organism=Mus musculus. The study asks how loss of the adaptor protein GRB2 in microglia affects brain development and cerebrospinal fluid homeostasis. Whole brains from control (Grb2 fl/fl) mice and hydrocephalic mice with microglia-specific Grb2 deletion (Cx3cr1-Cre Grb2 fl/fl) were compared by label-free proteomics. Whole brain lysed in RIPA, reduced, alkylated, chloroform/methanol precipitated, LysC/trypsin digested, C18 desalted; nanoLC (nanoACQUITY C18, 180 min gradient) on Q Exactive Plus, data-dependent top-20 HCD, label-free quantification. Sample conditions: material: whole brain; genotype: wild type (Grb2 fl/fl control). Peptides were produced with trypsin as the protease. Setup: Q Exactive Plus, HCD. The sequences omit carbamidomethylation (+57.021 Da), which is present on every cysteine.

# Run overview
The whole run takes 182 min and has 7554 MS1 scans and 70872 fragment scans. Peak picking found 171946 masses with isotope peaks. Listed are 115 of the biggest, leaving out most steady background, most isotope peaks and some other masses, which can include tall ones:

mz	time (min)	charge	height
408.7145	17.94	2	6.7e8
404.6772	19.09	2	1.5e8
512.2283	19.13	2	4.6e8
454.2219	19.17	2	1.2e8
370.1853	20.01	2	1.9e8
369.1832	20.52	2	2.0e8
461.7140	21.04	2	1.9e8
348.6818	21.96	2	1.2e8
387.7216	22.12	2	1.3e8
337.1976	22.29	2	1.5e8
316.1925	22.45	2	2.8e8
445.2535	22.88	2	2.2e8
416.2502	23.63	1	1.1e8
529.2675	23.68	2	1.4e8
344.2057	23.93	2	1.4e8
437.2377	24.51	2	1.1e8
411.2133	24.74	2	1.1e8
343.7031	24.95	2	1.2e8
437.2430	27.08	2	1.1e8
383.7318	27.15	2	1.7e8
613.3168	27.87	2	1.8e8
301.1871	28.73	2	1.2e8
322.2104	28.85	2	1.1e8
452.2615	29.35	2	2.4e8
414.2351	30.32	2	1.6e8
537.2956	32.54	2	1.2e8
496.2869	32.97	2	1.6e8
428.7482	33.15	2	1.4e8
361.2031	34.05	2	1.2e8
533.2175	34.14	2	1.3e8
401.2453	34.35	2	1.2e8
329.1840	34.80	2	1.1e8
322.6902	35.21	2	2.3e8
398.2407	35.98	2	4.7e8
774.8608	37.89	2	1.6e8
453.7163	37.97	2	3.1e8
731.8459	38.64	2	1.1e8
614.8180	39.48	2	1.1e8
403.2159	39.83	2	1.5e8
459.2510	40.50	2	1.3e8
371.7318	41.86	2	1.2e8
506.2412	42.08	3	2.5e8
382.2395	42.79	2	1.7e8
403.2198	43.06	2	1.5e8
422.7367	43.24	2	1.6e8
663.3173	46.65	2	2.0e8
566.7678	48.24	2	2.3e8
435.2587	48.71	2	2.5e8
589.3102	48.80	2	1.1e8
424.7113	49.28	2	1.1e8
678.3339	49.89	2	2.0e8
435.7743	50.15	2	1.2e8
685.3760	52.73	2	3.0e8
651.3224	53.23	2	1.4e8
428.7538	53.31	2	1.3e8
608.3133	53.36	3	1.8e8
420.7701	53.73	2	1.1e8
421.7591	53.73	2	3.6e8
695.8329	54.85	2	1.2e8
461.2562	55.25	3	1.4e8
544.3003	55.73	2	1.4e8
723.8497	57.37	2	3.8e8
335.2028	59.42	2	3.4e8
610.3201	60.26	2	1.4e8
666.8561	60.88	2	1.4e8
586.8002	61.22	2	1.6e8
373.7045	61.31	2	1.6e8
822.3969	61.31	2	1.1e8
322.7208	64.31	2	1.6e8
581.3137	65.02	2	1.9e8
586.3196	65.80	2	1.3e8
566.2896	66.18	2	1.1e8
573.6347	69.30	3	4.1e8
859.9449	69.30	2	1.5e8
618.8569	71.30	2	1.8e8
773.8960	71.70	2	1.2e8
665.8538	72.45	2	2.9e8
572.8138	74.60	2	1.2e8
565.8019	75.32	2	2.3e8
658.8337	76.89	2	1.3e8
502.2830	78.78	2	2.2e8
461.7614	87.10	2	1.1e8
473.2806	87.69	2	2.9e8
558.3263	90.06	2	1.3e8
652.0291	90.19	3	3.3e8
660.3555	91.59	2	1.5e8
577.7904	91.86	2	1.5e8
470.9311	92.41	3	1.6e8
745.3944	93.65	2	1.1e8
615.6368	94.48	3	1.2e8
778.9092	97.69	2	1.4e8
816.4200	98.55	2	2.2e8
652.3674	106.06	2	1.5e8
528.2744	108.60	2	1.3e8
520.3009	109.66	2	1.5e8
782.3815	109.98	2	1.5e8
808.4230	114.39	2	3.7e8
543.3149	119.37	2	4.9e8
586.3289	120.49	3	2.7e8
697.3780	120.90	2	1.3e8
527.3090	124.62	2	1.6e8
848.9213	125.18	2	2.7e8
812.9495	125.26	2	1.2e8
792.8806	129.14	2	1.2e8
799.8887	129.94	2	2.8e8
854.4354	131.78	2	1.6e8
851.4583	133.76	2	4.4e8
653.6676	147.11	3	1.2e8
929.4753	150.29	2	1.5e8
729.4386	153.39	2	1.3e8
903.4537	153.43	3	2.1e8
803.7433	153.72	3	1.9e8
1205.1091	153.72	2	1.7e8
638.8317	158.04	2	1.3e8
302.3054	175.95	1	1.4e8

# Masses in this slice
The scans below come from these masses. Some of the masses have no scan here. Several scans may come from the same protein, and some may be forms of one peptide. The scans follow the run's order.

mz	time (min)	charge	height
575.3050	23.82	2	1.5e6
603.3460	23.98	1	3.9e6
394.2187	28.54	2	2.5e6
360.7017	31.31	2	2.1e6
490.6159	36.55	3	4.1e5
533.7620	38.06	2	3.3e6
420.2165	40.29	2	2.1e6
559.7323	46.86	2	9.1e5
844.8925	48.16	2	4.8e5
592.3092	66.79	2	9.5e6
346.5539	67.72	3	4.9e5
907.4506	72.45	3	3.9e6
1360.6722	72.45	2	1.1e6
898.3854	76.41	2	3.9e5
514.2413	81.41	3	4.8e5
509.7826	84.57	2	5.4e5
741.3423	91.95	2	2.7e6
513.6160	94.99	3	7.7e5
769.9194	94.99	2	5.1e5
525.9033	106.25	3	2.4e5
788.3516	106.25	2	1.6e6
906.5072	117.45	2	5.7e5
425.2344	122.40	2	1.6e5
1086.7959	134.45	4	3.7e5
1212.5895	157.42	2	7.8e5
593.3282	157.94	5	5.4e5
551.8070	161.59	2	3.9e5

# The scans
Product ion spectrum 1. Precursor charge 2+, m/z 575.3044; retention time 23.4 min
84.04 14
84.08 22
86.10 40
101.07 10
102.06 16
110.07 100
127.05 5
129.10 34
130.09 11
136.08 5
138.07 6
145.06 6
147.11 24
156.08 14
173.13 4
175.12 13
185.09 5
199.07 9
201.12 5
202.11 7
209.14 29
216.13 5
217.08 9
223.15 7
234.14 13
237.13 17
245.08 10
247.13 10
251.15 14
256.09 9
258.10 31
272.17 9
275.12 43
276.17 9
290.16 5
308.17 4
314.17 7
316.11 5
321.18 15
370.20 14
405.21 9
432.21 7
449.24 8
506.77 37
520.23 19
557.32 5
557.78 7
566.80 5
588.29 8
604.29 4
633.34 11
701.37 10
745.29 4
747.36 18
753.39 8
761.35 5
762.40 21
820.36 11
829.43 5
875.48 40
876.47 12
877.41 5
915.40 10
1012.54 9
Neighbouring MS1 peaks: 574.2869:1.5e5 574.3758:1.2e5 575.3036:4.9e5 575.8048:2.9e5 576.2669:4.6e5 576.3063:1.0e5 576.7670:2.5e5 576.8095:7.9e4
Fragment matches:
147.11 → y1 +K
234.14 → y2 +S
321.18 → y3 +S
449.24 → y4 +Q
762.40 → y7 +EAL
875.48 → y8 +L
1012.54 → y9 +H
506.77 → y9^2
275.12 → b2 +HH
588.29 → b5 +LEA
701.37 → b6 +L
829.43 → b7 +Q
129.10 → y1-H2O
130.09 → y1-NH3
216.13 → y2-H2O
432.21 → y4-NH3
370.20 → b3-H2O
247.13 → a2
223.15 → int. HL-CO
251.15 → int. HL
314.17 → int. LEA
84.04 → imm. E-H2O
84.08 → imm. K-NH3
86.10 → imm. L/I
101.07 → imm. Q
102.06 → imm. E
110.07 → imm. H
Candidates, best first: {"HHLEALQSSK": "99%"}
Protein: Amphiphysin (Amph, Q7TQF7)

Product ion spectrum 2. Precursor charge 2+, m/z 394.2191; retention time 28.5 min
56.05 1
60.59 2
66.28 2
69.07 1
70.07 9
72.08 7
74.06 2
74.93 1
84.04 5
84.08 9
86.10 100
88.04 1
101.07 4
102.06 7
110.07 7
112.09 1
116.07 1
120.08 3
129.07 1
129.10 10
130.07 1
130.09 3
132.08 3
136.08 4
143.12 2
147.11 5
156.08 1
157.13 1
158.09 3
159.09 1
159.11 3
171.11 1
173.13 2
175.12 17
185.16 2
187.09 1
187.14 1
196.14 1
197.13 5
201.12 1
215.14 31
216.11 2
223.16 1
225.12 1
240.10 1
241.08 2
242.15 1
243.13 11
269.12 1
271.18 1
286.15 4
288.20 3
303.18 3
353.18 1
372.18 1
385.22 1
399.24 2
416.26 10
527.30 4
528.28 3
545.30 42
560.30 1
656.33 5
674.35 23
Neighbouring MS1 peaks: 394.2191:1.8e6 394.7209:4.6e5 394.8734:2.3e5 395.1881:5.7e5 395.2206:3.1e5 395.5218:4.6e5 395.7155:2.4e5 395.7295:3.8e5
Fragment matches:
175.12 → y1 +R
288.20 → y2 +L
545.30 → y5 +AEG
674.35 → y6 +E
243.13 → b2 +LE
158.09 → y1-NH3
271.18 → y2-NH3
527.30 → y5-H2O
528.28 → y5-NH3
656.33 → y6-H2O
225.12 → b2-H2O
215.14 → a2
143.12 → int. GL-CO
171.11 → int. GL
84.04 → imm. E-H2O
86.10 → imm. L/I
102.06 → imm. E
112.09 → imm. R-NH3
Candidates, best first: {"LEAEGLR": "35%"}

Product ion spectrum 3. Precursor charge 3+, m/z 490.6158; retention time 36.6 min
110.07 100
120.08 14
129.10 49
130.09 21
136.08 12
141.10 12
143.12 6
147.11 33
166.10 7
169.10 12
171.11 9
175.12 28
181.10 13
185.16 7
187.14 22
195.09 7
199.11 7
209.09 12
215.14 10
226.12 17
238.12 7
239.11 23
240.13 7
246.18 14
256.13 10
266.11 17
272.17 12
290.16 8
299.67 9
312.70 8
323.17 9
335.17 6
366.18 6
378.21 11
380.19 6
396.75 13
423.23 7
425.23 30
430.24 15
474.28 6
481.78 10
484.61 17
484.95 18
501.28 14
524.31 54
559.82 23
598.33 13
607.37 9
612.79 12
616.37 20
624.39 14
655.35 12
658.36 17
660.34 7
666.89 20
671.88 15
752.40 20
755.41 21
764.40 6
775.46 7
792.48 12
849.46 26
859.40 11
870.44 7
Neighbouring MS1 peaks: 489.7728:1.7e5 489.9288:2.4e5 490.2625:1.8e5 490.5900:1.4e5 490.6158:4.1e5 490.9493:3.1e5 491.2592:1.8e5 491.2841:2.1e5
Fragment matches:
175.12 → y1 +R
272.17 → y2 +P
624.39 → y5 +PVR
312.70 → y5^2
792.48 → y7 +PA
396.75 → y7^2
524.31 → y10^2 +PAS
559.82 → y11^2 +A
616.37 → y12^2 +L
666.89 → y13^2 +T
239.11 → b2 +HT
423.23 → b4 +LA
607.37 → y5-NH3
775.46 → y7-NH3
660.34 → b7-H2O
484.61 → precursor-H2O^3
238.12 → int. PAS-H2O
240.13 → int. APA
256.13 → int. PAS
110.07 → imm. H
484.95 → precursor-H2O^3 M+1
Candidates, best first: {"HTLAPASPAPVRPR": "99%"}
Protein: Amphiphysin (Amph, Q7TQF7)

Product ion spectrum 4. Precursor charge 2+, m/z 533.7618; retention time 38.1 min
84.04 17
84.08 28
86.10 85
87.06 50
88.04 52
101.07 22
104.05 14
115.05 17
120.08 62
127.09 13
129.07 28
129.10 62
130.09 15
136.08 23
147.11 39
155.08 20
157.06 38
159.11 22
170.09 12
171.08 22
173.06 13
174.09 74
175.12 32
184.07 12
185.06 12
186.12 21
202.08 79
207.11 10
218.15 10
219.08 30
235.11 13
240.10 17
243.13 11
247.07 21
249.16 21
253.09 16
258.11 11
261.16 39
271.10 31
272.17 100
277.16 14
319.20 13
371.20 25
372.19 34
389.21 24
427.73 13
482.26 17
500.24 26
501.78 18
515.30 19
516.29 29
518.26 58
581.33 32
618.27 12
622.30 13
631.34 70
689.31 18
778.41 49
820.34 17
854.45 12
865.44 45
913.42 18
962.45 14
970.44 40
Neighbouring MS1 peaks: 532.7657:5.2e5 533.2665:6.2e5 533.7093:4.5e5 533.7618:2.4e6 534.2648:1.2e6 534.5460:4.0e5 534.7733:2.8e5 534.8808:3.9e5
Fragment matches:
147.11 → y1 +K
261.16 → y2 +N
389.21 → y3 +Q
518.26 → y4 +E
631.34 → y5 +L
778.41 → y6 +F
865.44 → y7 +S
202.08 → b2 +NS
129.10 → y1-H2O
130.09 → y1-NH3
371.20 → y3-H2O
372.19 → y3-NH3
500.24 → y4-H2O
184.07 → b2-H2O
185.06 → b2-NH3
271.10 → b3-H2O
87.06 → a1
174.09 → a2
207.11 → int. SF-CO
235.11 → int. SF
240.10 → int. EQ-H2O
243.13 → int. LE
258.11 → int. EQ
84.04 → imm. E-H2O
84.08 → imm. K-NH3
86.10 → imm. L/I
101.07 → imm. Q
120.08 → imm. F
Candidates, best first: {"NSSFLEQNK": "99%"}
Protein: Microtubule-associated protein (Map4, E9PZ43)

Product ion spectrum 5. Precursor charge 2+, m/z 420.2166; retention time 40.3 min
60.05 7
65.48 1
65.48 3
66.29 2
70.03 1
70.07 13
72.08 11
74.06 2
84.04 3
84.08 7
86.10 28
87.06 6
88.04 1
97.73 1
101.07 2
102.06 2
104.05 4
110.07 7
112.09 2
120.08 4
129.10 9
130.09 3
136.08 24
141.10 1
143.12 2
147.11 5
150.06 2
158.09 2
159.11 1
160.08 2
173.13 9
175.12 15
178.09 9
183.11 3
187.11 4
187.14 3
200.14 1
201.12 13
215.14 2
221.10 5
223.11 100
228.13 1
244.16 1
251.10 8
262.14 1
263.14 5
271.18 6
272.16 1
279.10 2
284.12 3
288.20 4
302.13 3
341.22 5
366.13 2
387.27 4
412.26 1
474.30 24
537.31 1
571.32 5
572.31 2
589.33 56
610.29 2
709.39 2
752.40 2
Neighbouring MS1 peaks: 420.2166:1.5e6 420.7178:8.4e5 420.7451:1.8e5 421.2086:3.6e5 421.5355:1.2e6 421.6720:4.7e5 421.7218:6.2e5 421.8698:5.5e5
Fragment matches:
175.12 → y1 +R
288.20 → y2 +I
387.27 → y3 +V
474.30 → y4 +S
589.33 → y5 +D
752.40 → y6 +Y
251.10 → b2 +SY
366.13 → b3 +D
158.09 → y1-NH3
271.18 → y2-NH3
571.32 → y5-H2O
60.05 → a1
223.11 → a2
159.11 → int. SV-CO
187.11 → int. SV
279.10 → int. YD
284.12 → int. DSV-H2O
302.13 → int. DSV
72.08 → imm. V
86.10 → imm. L/I
88.04 → imm. D
112.09 → imm. R-NH3
136.08 → imm. Y
Candidates, best first: {"SYDSVIR": "99%"}
Protein: Metabotropic glutamate receptor 3 (Grm3, Q9QYS2)

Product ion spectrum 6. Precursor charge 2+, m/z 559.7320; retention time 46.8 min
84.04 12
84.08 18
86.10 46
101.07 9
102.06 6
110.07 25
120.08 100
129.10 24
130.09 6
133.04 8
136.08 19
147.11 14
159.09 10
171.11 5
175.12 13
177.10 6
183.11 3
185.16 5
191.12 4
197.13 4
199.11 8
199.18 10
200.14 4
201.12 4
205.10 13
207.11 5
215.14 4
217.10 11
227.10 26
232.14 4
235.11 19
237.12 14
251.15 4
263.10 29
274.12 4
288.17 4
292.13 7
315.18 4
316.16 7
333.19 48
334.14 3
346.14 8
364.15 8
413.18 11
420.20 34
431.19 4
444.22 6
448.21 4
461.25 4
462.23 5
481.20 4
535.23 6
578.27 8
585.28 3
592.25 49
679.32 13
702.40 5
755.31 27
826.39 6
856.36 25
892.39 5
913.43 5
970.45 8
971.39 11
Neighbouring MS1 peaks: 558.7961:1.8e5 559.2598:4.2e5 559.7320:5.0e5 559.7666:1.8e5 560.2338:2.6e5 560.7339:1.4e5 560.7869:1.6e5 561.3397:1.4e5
Fragment matches:
175.12 → y1 +R
232.14 → y2 +G
420.20 → y4 +GM
535.23 → y5 +D
592.25 → y6 +G
755.31 → y7 +Y
856.36 → y8 +T
971.39 → y9 +D
263.10 → b2 +FD
364.15 → b3 +T
346.14 → b3-H2O
235.11 → a2
120.08 → imm. F
136.08 → imm. Y
Candidates, best first: {"FDTYGDGMGR": "99%"}
Protein: Metabotropic glutamate receptor 3 (Grm3, Q9QYS2)

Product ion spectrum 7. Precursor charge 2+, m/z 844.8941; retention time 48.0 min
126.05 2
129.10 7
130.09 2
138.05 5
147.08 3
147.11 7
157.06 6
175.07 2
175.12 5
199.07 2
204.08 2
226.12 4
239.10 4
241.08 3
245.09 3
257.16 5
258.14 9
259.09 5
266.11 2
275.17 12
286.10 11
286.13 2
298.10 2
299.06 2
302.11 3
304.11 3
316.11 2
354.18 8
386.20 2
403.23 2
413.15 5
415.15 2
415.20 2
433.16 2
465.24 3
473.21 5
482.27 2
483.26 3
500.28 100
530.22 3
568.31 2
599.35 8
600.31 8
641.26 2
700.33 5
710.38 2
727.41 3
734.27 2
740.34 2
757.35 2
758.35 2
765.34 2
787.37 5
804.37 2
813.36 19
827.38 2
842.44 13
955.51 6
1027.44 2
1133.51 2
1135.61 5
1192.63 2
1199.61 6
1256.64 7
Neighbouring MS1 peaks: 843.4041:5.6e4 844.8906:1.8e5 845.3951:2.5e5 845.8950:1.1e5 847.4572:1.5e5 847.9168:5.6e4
Fragment matches:
147.11 → y1 +K
275.17 → y2 +Q
403.23 → y3 +Q
500.28 → y4 +P
599.35 → y5 +V
727.41 → y6 +Q
842.44 → y7 +D
955.51 → y8 +L
1199.61 → y10 +PM[Oxidation]
600.31 → y10^2
1256.64 → y11 +G
175.07 → b2 +SS
304.11 → b3 +E
433.16 → b4 +E
734.27 → b7 +GPM[Oxidation]
129.10 → y1-H2O
130.09 → y1-NH3
257.16 → y2-H2O
258.14 → y2-NH3
386.20 → y3-NH3
482.27 → y4-H2O
483.26 → y4-NH3
710.38 → y6-NH3
1135.61 → y10-CH4SO
568.31 → y10-CH4SO^2
1192.63 → y11-CH4SO
157.06 → b2-H2O
286.10 → b3-H2O
415.15 → b4-H2O
147.08 → a2
226.12 → int. PQ
241.08 → int. EE-H2O
245.09 → int. PM[Oxidation]
259.09 → int. EE
298.10 → int. EEG-H2O
302.11 → int. GPM[Oxidation]
316.11 → int. EEG
354.18 → int. PQQ
415.20 → int. GPM[Oxidation]L
473.21 → int. PM[Oxidation]LD
700.33 → int. PM[Oxidation]LDQV
Candidates, best first: {"SSEEGPM[Oxidation]LDQVPQQK": "99%"}
Protein: Microtubule-associated protein (Map4, E9PZ43)

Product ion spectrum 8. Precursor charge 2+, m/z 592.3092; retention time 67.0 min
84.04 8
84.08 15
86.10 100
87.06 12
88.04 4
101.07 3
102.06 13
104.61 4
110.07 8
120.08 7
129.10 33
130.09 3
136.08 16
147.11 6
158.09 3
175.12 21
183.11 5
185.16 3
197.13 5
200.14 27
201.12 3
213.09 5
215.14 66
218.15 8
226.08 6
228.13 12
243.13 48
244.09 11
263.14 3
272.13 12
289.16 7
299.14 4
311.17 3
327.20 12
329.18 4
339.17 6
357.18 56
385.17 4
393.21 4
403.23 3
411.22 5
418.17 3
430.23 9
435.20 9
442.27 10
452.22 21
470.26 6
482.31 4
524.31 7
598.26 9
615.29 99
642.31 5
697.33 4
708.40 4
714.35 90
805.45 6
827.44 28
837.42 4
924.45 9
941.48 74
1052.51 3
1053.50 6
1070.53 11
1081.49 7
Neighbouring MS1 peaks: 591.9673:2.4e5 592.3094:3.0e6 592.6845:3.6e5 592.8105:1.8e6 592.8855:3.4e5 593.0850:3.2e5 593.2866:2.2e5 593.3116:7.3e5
Fragment matches:
175.12 → y1 +R
289.16 → y2 +N
452.22 → y3 +Y
615.29 → y4 +Y
714.35 → y5 +V
827.44 → y6 +L
941.48 → y7 +N
1070.53 → y8 +E
243.13 → b2 +LE
357.18 → b3 +N
470.26 → b4 +L
158.09 → y1-NH3
272.13 → y2-NH3
435.20 → y3-NH3
598.26 → y4-NH3
697.33 → y5-NH3
924.45 → y7-NH3
1052.51 → y8-H2O
1053.50 → y8-NH3
339.17 → b3-H2O
215.14 → a2
329.18 → a3
442.27 → a4
200.14 → int. NL-CO
226.08 → int. EN-H2O
228.13 → int. NL
244.09 → int. EN
263.14 → int. VY
327.20 → int. NLV
84.04 → imm. E-H2O
86.10 → imm. L/I
87.06 → imm. N
102.06 → imm. E
136.08 → imm. Y
Candidates, best first: {"LENLVYYNR": "99%"}
Protein: CaM kinase-like vesicle-associated protein (Camkv, Q3UHL1)

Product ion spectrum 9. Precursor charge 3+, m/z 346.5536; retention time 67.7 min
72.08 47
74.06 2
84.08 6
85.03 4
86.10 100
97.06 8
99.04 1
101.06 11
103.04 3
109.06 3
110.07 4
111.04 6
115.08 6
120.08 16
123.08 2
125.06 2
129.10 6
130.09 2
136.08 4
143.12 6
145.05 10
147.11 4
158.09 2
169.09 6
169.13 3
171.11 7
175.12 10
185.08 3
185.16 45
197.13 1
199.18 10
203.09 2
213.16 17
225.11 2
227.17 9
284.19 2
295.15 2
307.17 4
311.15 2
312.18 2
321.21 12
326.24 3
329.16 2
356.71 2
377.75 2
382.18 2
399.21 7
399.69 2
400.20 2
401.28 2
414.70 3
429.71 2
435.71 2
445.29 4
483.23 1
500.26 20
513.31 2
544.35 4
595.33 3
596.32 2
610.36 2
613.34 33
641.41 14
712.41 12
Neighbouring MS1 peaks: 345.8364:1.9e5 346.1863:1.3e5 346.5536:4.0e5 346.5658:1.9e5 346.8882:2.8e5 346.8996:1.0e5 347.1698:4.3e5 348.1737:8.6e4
Fragment matches:
175.12 → y1 +R
312.18 → y2 +H
399.21 → y3 +S
500.26 → y4 +T
613.34 → y5 +L
307.17 → y5^2
712.41 → y6 +V
356.71 → y6^2
213.16 → b2 +VL
326.24 → b3 +L
158.09 → y1-NH3
295.15 → y2-NH3
382.18 → y3-NH3
483.23 → y4-NH3
595.33 → y5-H2O
596.32 → y5-NH3
185.16 → a2
199.18 → int. LL-CO
227.17 → int. LL
72.08 → imm. V
74.06 → imm. T
86.10 → imm. L/I
110.07 → imm. H
Candidates, best first: {"VLLVLTSHR": "99%"}
Protein: WD repeat-containing protein 54 (Wdr54, Q9R0D8)

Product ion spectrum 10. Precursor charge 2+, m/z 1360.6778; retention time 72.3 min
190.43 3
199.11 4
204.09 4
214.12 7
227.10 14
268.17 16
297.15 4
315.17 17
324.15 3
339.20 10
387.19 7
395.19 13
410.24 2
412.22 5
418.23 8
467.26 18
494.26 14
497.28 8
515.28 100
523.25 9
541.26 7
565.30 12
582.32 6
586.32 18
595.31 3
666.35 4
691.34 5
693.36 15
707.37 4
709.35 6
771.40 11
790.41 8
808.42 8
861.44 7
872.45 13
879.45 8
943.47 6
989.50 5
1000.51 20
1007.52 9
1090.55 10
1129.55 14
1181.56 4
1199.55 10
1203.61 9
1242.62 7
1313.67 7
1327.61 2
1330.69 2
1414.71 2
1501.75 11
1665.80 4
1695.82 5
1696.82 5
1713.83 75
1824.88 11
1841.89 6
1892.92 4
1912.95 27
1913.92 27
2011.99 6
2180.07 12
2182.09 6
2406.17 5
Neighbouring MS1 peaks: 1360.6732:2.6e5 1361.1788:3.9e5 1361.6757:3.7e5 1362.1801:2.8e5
Fragment matches:
418.23 → y4
515.28 → y5 +P
586.32 → y6 +A
771.40 → y8 +GQ
872.45 → y9 +T
943.47 → y10 +A
1000.51 → y11 +G
1129.55 → y12 +E
1242.62 → y13 +L
1313.67 → y14 +A
1414.71 → y15 +T
1501.75 → y16 +S
1713.83 → y18 +PD
1841.89 → y19 +Q
1912.95 → y20 +A
2011.99 → y21 +V
2180.07 → y23 +PA
1090.55 → y23^2
2406.17 → y25 +PE
1203.61 → y25^2
214.12 → b3 +AAA
315.17 → b4 +T
412.22 → b5 +P
541.26 → b6 +E
709.35 → b8 +PA
808.42 → b9 +V
879.45 → b10 +A
1007.52 → b11 +Q
497.28 → y5-H2O
1695.82 → y18-H2O
1696.82 → y18-NH3
1824.88 → y19-NH3
297.15 → b4-H2O
523.25 → b6-H2O
691.34 → b8-H2O
790.41 → b9-H2O
861.44 → b10-H2O
989.50 → b11-H2O
199.11 → int. TP
227.10 → int. PE
268.17 → int. PAV
324.15 → int. PEP
339.20 → int. PAVA
395.19 → int. PEPA
467.26 → int. PAVAQ
494.26 → int. PEPAV
565.30 → int. PEPAVA
Candidates, best first: {"AAATPEPAVAQPDSTALEGATGQAPPSSK": "99%"}
Protein: CaM kinase-like vesicle-associated protein (Camkv, Q3UHL1)

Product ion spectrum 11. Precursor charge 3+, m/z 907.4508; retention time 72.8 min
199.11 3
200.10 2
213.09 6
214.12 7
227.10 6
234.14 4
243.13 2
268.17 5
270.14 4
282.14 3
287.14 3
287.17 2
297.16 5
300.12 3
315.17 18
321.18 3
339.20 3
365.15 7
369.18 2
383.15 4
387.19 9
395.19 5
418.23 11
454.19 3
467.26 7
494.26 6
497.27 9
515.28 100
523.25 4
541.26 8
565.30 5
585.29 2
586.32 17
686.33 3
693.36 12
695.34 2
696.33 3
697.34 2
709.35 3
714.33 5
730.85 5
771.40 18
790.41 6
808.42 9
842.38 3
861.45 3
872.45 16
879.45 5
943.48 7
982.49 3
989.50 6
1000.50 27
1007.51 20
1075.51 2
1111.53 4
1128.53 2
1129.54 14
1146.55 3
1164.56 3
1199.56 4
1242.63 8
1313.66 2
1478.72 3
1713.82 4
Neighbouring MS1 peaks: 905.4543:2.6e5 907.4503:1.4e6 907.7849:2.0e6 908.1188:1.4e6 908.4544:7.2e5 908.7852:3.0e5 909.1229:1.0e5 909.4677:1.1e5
The same neutral mass as scan 10, in a different charge state and at about the same time. Recurring here: scan 10's y8, y9, y10, y11, y12, y13, y14 and y18.
Fragment matches:
234.14 → y2 +SK
321.18 → y3 +S
418.23 → y4 +P
515.28 → y5 +P
586.32 → y6 +A
771.40 → y8 +GQ
872.45 → y9 +T
943.48 → y10 +A
1000.50 → y11 +G
1129.54 → y12 +E
1242.63 → y13 +L
1313.66 → y14 +A
1713.82 → y18
214.12 → b3 +AAA
315.17 → b4 +T
541.26 → b6 +PE
709.35 → b8 +PA
808.42 → b9 +V
879.45 → b10 +A
1007.51 → b11 +Q
1478.72 → b16
497.27 → y5-H2O
982.49 → y11-H2O
1111.53 → y12-H2O
1146.55 → y24-NH3^2
297.16 → b4-H2O
523.25 → b6-H2O
790.41 → b9-H2O
861.45 → b10-H2O
989.50 → b11-H2O
287.17 → a4
199.11 → int. TP
200.10 → int. AQ
213.09 → int. PD
227.10 → int. PE
243.13 → int. LE
268.17 → int. PAV
270.14 → int. ATP
282.14 → int. PPS
287.14 → int. TGQ
300.12 → int. PDS
339.20 → int. PAVA
369.18 → int. PPSS
395.19 → int. PEPA
467.26 → int. PAVAQ
494.26 → int. PEPAV
565.30 → int. PEPAVA
585.29 → int. PDSTAL
Candidates, best first: {"AAATPEPAVAQPDSTALEGATGQAPPSSK": "99%"}
Protein: CaM kinase-like vesicle-associated protein (Camkv, Q3UHL1)

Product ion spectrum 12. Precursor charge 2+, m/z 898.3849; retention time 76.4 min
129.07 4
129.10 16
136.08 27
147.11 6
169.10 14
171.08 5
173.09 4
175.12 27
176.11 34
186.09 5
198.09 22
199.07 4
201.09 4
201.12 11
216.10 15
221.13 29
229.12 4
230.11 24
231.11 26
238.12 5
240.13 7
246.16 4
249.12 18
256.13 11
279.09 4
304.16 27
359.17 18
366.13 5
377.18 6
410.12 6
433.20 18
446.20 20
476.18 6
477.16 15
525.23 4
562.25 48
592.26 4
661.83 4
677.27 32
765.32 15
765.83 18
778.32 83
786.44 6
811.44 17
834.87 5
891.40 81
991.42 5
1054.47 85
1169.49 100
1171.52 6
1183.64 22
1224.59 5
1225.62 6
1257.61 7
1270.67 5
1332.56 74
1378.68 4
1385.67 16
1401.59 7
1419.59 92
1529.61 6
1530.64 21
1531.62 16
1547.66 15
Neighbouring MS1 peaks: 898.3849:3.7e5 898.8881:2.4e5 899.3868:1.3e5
Fragment matches:
175.12 → y1 +R
304.16 → y2 +E
433.20 → y3 +E
562.25 → y4 +E
677.27 → y5 +D
778.32 → y6 +T
891.40 → y7 +L
446.20 → y7^2
1054.47 → y8 +Y
1169.49 → y9 +D
1332.56 → y10 +Y
1419.59 → y11 +S
1547.66 → y12 +Q
249.12 → b2 +FT
377.18 → b3 +Q
765.32 → y12-H2O^2
231.11 → b2-H2O
359.17 → b3-H2O
221.13 → a2
198.09 → int. QS-H2O
216.10 → int. QS
230.11 → int. TQ
366.13 → int. SYD
136.08 → imm. Y
765.83 → y12-H2O^2 M+1
Candidates, best first: {"FTQSYDYLTDEEER": "99%"}
Protein: RUN domain-containing protein 3A (Rundc3a, O08576)

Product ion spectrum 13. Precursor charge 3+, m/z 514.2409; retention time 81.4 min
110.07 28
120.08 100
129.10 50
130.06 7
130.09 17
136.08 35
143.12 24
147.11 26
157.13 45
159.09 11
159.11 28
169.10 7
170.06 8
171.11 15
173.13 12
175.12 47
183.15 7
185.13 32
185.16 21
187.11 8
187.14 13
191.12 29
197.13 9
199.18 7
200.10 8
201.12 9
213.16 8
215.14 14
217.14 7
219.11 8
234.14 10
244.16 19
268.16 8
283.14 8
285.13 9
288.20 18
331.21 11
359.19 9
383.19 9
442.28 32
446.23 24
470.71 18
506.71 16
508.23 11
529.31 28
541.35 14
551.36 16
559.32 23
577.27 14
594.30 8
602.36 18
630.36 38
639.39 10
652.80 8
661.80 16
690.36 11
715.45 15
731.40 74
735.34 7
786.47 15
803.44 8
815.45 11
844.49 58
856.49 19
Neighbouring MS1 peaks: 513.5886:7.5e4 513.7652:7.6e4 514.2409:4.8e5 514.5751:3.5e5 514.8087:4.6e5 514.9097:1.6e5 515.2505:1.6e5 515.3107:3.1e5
Fragment matches:
175.12 → y1 +R
288.20 → y2 +L
442.28 → y4 +GP
529.31 → y5 +S
661.80 → y13^2
735.34 → y14^2 +F
219.11 → b2 +AF
652.80 → y13-H2O^2
191.12 → a2
268.16 → int. GPL
120.08 → imm. F
Candidates, best first: {"AFSIQGAPSDSGPLR and a calcium ion in place of two protons (+37.947 Da), position not fixed by the fragments": "40%"}
Protein: Amphiphysin (Amph, Q7TQF7), if the peptide is right

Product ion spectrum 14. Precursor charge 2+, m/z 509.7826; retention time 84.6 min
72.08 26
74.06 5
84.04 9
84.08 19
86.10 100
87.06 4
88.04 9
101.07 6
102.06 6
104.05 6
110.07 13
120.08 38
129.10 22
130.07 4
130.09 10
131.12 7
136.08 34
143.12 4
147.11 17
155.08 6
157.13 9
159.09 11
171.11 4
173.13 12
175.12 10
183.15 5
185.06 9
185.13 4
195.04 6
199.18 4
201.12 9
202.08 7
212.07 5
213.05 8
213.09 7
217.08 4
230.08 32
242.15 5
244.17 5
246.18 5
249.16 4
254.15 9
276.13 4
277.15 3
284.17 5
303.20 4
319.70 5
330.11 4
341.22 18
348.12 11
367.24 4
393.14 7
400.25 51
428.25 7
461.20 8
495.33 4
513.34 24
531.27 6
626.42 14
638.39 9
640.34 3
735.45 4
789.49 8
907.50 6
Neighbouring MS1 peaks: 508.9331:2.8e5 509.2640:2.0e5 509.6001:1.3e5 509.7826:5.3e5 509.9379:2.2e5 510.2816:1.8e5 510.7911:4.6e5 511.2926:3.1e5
Fragment matches:
147.11 → y1 +K
246.18 → y2 +V
303.20 → y3 +G
400.25 → y4 +P
513.34 → y5 +L
626.42 → y6 +L
789.49 → y7 +Y
230.08 → b2 +DN
393.14 → b3 +Y
129.10 → y1-H2O
130.09 → y1-NH3
212.07 → b2-H2O
213.05 → b2-NH3
88.04 → a1
202.08 → a2
155.08 → int. PG
249.16 → int. YL-CO
254.15 → int. PGV
277.15 → int. YL
367.24 → int. LPGV
72.08 → imm. V
84.08 → imm. K-NH3
86.10 → imm. L/I
87.06 → imm. N
136.08 → imm. Y
Candidates, best first: {"DNYLLPGVK": "99%"}
Protein: Metabotropic glutamate receptor 3 (Grm3, Q9QYS2)

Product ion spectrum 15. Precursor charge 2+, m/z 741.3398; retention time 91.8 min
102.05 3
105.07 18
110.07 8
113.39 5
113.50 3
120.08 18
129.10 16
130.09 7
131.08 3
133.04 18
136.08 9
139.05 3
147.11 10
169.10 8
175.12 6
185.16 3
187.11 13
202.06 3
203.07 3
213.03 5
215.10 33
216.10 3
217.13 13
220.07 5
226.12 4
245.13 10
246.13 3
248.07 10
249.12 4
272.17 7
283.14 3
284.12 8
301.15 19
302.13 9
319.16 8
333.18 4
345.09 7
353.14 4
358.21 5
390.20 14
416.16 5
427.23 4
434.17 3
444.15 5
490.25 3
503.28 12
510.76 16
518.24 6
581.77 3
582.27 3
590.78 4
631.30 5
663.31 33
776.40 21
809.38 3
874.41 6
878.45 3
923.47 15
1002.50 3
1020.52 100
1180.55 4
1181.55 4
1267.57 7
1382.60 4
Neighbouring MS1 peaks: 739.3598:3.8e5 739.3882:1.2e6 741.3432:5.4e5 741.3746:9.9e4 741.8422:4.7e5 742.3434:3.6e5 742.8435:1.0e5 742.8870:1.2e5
Fragment matches:
147.11 → y1 +K
333.18 → y3 +GE
390.20 → y4 +G
503.28 → y5 +L
663.31 → y6 +C
776.40 → y7 +I
923.47 → y8 +F
1020.52 → y9 +P
510.76 → y9^2
1180.55 → y10 +C
590.78 → y10^2
1267.57 → y11 +S
1382.60 → y12 +D
215.10 → b2 +VD
302.13 → b3 +S
129.10 → y1-H2O
130.09 → y1-NH3
1002.50 → y9-H2O
581.77 → y10-H2O^2
284.12 → b3-H2O
444.15 → b4-H2O
187.11 → a2
203.07 → int. DS
217.13 → int. PF-CO
220.07 → int. SC-CO
245.13 → int. PF
248.07 → int. SC
358.21 → int. PFI
518.24 → int. CPFI
102.05 → imm. E
120.08 → imm. F
133.04 → imm. C(cam)
582.27 → y10-H2O^2 M+1
1181.55 → y10 M+1
Candidates, best first: {"VDSCPFICLGGEK": "99%"}
Protein: Microtubule-associated protein (Map4, E9PZ43)

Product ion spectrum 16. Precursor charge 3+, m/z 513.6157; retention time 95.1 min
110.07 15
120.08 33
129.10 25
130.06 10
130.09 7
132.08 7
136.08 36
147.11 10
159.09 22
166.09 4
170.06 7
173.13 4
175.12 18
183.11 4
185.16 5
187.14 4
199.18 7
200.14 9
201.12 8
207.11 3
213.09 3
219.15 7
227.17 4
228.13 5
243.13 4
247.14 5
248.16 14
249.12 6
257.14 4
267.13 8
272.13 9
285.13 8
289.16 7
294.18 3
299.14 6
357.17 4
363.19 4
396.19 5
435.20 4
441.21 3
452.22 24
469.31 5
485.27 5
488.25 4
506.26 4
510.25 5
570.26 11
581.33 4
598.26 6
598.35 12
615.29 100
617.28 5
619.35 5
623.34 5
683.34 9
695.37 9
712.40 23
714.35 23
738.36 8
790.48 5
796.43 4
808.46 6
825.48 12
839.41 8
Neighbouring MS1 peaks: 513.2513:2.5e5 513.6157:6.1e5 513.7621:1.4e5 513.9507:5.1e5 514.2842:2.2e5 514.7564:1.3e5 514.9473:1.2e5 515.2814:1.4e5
Relative to scan 8, the neutral mass is about 355.22 Da heavier. Shared peaks include scan 8's y1, y2, y3, y4 and y5. Shifted by that mass: that scan's b2 to 598.35 (b5 here), b3 to 712.40 (b6 here), b4 to 825.48 (b7 here).
Fragment matches:
175.12 → y1 +R
289.16 → y2 +N
452.22 → y3 +Y
615.29 → y4 +Y
714.35 → y5 +V
228.13 → b2 +NL
469.31 → b4 +KL
598.35 → b5 +E
712.40 → b6 +N
825.48 → b7 +L
272.13 → y2-NH3
435.20 → y3-NH3
598.26 → y4-NH3
581.33 → b5-NH3
695.37 → b6-NH3
808.46 → b7-NH3
200.14 → a2
243.13 → int. LE
357.17 → int. LEN
485.27 → int. KLEN
136.08 → imm. Y
Candidates, best first: {"NLKLENLVYYNR": "99%"}
Protein: CaM kinase-like vesicle-associated protein (Camkv, Q3UHL1)
Another precursor seems to contribute: WTDLFDTK (2+), giving y1 147.11, y2 248.16, y3 363.19, y4 510.25, y5 623.34, y6 738.36, y7 839.41

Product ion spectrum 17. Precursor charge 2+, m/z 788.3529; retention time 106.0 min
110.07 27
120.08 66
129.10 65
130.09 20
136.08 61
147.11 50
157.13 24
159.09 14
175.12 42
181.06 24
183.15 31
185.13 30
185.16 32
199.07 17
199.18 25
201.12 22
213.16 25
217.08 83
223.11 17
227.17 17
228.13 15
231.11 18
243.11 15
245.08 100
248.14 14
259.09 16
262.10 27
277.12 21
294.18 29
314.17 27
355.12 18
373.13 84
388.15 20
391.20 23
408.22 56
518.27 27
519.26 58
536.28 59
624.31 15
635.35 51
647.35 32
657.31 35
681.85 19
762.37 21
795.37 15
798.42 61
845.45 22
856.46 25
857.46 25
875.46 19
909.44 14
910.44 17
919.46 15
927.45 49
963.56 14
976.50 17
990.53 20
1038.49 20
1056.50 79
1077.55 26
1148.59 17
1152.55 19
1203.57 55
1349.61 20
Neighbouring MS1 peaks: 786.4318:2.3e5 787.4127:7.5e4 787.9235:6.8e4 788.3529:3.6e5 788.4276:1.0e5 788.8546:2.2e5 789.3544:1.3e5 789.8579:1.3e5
Fragment matches:
147.11 → y1 +K
294.18 → y2 +F
408.22 → y3 +N
536.28 → y4 +Q
635.35 → y5 +V
798.42 → y6 +Y
927.45 → y7 +E
1056.50 → y8 +E
1203.57 → y9 +F
245.08 → b2 +DE
373.13 → b3 +Q
129.10 → y1-H2O
130.09 → y1-NH3
391.20 → y3-NH3
518.27 → y4-H2O
519.26 → y4-NH3
909.44 → y7-H2O
910.44 → y7-NH3
1038.49 → y8-H2O
657.31 → y10-H2O^2
355.12 → b3-H2O
217.08 → a2
228.13 → int. VQ
243.11 → int. QN
259.09 → int. EE
277.12 → int. FE
120.08 → imm. F
136.08 → imm. Y
Candidates, best first: {"DEQFEEYVQNFK": "99%"}
Protein: Amphiphysin (Amph, Q7TQF7)
Another precursor seems to contribute: AIELATTLDGSLTNR (2+), giving y1 175.12, b2 185.13, b3 314.17, y6 647.35, y7 762.37, y8 875.46, y9 976.50, y10 1077.55, y11 1148.59

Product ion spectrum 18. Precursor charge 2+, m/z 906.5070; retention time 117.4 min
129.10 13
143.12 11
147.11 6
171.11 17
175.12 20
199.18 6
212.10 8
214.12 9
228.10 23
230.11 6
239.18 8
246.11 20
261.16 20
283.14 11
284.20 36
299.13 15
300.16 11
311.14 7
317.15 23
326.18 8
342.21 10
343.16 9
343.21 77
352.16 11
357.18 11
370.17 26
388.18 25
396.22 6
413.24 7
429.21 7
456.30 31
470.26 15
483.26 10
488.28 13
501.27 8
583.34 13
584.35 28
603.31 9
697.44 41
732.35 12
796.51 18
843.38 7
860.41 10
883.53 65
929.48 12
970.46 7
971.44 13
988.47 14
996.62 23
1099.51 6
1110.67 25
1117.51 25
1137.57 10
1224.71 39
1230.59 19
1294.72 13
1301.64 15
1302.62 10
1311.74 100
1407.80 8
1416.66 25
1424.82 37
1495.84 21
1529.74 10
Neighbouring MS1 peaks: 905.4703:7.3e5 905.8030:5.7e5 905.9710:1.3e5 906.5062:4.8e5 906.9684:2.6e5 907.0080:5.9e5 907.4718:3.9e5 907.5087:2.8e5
Fragment matches:
175.12 → y1 +R
343.21 → y3 +PA
456.30 → y4 +L
584.35 → y5 +Q
697.44 → y6 +L
796.51 → y7 +V
883.53 → y8 +S
996.62 → y9 +L
1110.67 → y10 +N
1224.71 → y11 +N
1311.74 → y12 +S
1424.82 → y13 +L
246.11 → b3 +SSA
317.15 → b4 +A
388.18 → b5 +A
501.27 → b6 +L
929.48 → b10
326.18 → y3-NH3
1294.72 → y12-NH3
1407.80 → y13-NH3
228.10 → b3-H2O
299.13 → b4-H2O
370.17 → b5-H2O
483.26 → b6-H2O
212.10 → int. SAA-H2O
214.12 → int. AAA
230.11 → int. SAA
429.21 → int. LSNN
Candidates, best first: {"SSAAALSNNLSVLQLPAR": "99%"}
Protein: WD repeat-containing protein 54 (Wdr54, Q9R0D8)

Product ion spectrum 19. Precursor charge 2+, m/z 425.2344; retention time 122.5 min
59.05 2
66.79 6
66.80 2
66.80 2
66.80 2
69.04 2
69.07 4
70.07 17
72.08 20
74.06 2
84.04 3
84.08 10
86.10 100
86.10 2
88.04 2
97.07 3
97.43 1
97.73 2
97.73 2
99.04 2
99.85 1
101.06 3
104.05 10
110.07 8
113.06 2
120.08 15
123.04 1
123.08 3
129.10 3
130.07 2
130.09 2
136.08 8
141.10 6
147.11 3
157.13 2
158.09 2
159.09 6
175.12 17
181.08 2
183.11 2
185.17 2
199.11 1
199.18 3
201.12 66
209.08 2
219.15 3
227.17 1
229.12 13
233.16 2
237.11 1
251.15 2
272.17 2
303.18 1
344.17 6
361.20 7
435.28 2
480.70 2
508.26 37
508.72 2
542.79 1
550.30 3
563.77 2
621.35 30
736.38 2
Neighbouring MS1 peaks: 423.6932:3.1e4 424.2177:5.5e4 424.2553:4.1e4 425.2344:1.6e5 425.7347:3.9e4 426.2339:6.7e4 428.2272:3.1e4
Fragment matches: none
Candidates, best first: no reliable match

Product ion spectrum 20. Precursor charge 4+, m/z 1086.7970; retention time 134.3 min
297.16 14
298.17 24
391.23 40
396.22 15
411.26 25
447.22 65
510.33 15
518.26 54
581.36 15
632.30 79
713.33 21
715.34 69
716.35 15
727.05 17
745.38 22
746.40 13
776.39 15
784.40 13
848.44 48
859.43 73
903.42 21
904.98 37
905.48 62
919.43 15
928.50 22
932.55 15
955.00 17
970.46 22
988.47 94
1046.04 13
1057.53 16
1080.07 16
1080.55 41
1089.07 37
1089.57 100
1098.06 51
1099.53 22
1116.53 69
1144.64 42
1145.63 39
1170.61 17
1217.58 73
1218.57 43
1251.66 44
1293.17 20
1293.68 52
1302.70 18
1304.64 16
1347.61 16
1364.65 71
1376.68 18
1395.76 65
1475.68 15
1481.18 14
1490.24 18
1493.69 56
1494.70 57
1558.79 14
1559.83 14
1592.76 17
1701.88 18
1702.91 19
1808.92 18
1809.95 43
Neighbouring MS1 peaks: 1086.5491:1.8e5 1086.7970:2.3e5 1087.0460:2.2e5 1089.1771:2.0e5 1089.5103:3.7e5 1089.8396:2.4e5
Fragment matches:
447.22 → y4
518.26 → y5 +A
632.30 → y6 +N
745.38 → y7 +L
859.43 → y8 +N
988.47 → y9 +E
1116.53 → y10 +Q
1217.58 → y11 +T
1364.65 → y12 +F
1493.69 → y13 +E
1592.76 → y14 +V
298.17 → b3 +SPL
411.26 → b4 +L
510.33 → b5 +V
581.36 → b6 +A
932.55 → b9 +ITH
1144.64 → b11 +PD
1558.79 → b15
848.44 → b16^2 +H
1808.92 → b17 +L
904.98 → b17^2
1098.06 → b21^2
1251.66 → b24^2 +PPI
970.46 → y9-H2O
1347.61 → y12-NH3
1475.68 → y13-H2O
1089.07 → b21-H2O^2
1293.17 → b25-H2O^2
905.48 → b17^2 M+1
1089.57 → b21-H2O^2 M+1
1293.68 → b25-H2O^2 M+1
1494.70 → y13 M+1
Candidates, best first: {"SPLLVAITHPDPTSEHLPTTSPPITM[Oxidation]VEFTQENLNAGQDK at M+2": "99%"}
Protein: Microtubule-associated protein (Map4, E9PZ43)

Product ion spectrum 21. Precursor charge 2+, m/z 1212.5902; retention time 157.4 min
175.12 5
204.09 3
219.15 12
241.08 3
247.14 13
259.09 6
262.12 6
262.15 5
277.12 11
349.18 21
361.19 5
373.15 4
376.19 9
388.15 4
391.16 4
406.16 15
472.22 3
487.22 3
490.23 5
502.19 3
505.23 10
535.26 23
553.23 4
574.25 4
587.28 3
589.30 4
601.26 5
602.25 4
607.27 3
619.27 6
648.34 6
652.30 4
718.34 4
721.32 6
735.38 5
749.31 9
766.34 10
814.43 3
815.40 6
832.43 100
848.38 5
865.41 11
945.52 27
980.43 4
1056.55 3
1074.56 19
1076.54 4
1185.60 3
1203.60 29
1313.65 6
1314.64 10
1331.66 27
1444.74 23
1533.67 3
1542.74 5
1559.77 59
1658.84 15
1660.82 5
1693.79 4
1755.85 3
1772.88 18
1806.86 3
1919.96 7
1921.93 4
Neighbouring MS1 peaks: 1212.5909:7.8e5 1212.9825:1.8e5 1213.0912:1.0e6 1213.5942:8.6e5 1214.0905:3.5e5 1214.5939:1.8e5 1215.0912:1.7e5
Fragment matches:
175.12 → y1 +R
262.15 → y2 +S
349.18 → y3 +S
535.26 → y4 +W
648.34 → y5 +L
735.38 → y6 +S
832.43 → y7 +P
945.52 → y8 +L
1074.56 → y9 +E
1203.60 → y10 +E
1331.66 → y11 +Q
1444.74 → y12 +L
1559.77 → y13 +D
1658.84 → y14 +V
1772.88 → y15 +N
1919.96 → y16 +F
247.14 → b2 +VF
376.19 → b3 +E
505.23 → b4 +E
652.30 → b5 +F
766.34 → b6 +N
865.41 → b7 +V
980.43 → b8 +D
815.40 → y7-NH3
1056.55 → y9-H2O
1185.60 → y10-H2O
1313.65 → y11-H2O
1314.64 → y11-NH3
1542.74 → y13-NH3
1755.85 → y15-NH3
487.22 → b4-H2O
749.31 → b6-NH3
848.38 → b7-NH3
219.15 → a2
241.08 → int. EE-H2O
259.09 → int. EE
262.12 → int. FN
277.12 → int. FE
361.19 → int. FNV
373.15 → int. EFN-H2O
388.15 → int. FEE-H2O
391.16 → int. EFN
406.16 → int. FEE
490.23 → int. EFNV
553.23 → int. FEEF
Candidates, best first: {"VFEEFNVDLQEELPSLWSSR": "99%"}
Protein: Amphiphysin (Amph, Q7TQF7)

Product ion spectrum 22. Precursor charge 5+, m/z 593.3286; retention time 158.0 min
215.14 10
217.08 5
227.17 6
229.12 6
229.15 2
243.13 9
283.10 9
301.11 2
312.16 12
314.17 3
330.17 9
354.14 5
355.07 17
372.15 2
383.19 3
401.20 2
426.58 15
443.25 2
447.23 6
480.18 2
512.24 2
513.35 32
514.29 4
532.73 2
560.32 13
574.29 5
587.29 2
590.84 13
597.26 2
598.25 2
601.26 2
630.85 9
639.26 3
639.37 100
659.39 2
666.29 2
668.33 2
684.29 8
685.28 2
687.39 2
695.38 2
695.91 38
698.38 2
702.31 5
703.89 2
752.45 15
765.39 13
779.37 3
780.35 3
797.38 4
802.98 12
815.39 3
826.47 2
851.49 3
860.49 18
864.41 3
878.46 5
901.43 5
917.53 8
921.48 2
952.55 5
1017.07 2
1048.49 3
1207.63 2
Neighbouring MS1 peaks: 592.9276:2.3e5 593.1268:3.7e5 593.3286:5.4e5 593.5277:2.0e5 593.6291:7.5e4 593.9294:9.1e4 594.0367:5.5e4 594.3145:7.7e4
Fragment matches: none
Candidates, best first: not identified

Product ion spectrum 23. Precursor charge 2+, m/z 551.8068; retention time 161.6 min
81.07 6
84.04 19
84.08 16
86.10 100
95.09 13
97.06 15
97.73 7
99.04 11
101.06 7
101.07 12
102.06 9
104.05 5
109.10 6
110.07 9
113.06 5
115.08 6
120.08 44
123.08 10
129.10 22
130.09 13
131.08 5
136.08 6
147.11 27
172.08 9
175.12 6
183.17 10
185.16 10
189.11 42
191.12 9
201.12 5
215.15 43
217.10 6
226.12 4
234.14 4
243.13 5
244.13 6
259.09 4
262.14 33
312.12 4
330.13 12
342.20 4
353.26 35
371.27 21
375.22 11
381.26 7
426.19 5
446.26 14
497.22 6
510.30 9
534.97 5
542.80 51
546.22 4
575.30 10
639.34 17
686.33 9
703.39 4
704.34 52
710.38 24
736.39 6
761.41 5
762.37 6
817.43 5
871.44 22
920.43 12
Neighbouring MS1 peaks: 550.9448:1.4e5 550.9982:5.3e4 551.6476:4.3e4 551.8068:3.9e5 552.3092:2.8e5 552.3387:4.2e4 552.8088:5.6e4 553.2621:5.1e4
Fragment matches: none
Candidates, best first: no confident match

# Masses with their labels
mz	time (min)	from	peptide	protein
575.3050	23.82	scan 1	HHLEALQSSK	Amph
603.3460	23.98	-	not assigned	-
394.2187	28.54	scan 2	LEAEGLR (only a guess)	-
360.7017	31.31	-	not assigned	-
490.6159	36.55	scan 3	HTLAPASPAPVRPR	Amph
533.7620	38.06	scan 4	NSSFLEQNK	Map4
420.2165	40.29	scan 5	SYDSVIR	Grm3
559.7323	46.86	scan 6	FDTYGDGMGR	Grm3
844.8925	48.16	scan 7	SSEEGPM[Oxidation]LDQVPQQK	Map4
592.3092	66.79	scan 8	LENLVYYNR	Camkv
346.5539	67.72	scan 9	VLLVLTSHR	Wdr54
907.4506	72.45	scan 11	AAATPEPAVAQPDSTALEGATGQAPPSSK	Camkv
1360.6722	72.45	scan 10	AAATPEPAVAQPDSTALEGATGQAPPSSK	Camkv
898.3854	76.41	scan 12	FTQSYDYLTDEEER	Rundc3a
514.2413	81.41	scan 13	AFSIQGAPSDSGPLR, carrying a calcium ion in place of two protons (+37.947 Da) at an undetermined site (only a guess)	Amph, if the peptide is right
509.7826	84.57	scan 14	DNYLLPGVK	Grm3
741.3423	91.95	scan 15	VDSCPFICLGGEK	Map4
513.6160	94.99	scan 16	NLKLENLVYYNR	Camkv
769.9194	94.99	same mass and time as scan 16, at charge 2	NLKLENLVYYNR	Camkv
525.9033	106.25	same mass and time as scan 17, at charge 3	DEQFEEYVQNFK	Amph
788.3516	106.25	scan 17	DEQFEEYVQNFK	Amph
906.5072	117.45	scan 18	SSAAALSNNLSVLQLPAR	Wdr54
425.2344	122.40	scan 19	not assigned	-
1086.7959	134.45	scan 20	SPLLVAITHPDPTSEHLPTTSPPITM[Oxidation]VEFTQENLNAGQDK at M+2	Map4
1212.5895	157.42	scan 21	VFEEFNVDLQEELPSLWSSR	Amph
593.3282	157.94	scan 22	not assigned	-
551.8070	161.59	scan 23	not assigned	-

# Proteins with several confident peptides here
- Scans 1, 3, 17 and 21: 4 peptides of Amphiphysin (Amph, Q7TQF7). These scans cover residues 36-47, 150-159, 179-198 and 279-292 of its 686 residues. Scan 13 may belong here too.
- Scans 4, 7, 15 and 20: 4 peptides of Microtubule-associated protein (Map4, E9PZ43). These scans cover residues 72-80, 230-269, 276-290 and 442-454 of its 933 residues.
- Scans 5, 6 and 14: 3 peptides of Metabotropic glutamate receptor 3 (Grm3, Q9QYS2). These scans cover residues 82-90, 255-261 and 456-465 of its 879 residues.
- Scans 8, 10, 11 and 16: 3 peptides of CaM kinase-like vesicle-associated protein (Camkv, Q3UHL1). These scans cover residues 145-156 and 467-495 of its 512 residues.
- Scans 9 and 18: 2 peptides of WD repeat-containing protein 54 (Wdr54, Q9R0D8). These scans cover residues 12-29 and 84-92 of its 334 residues.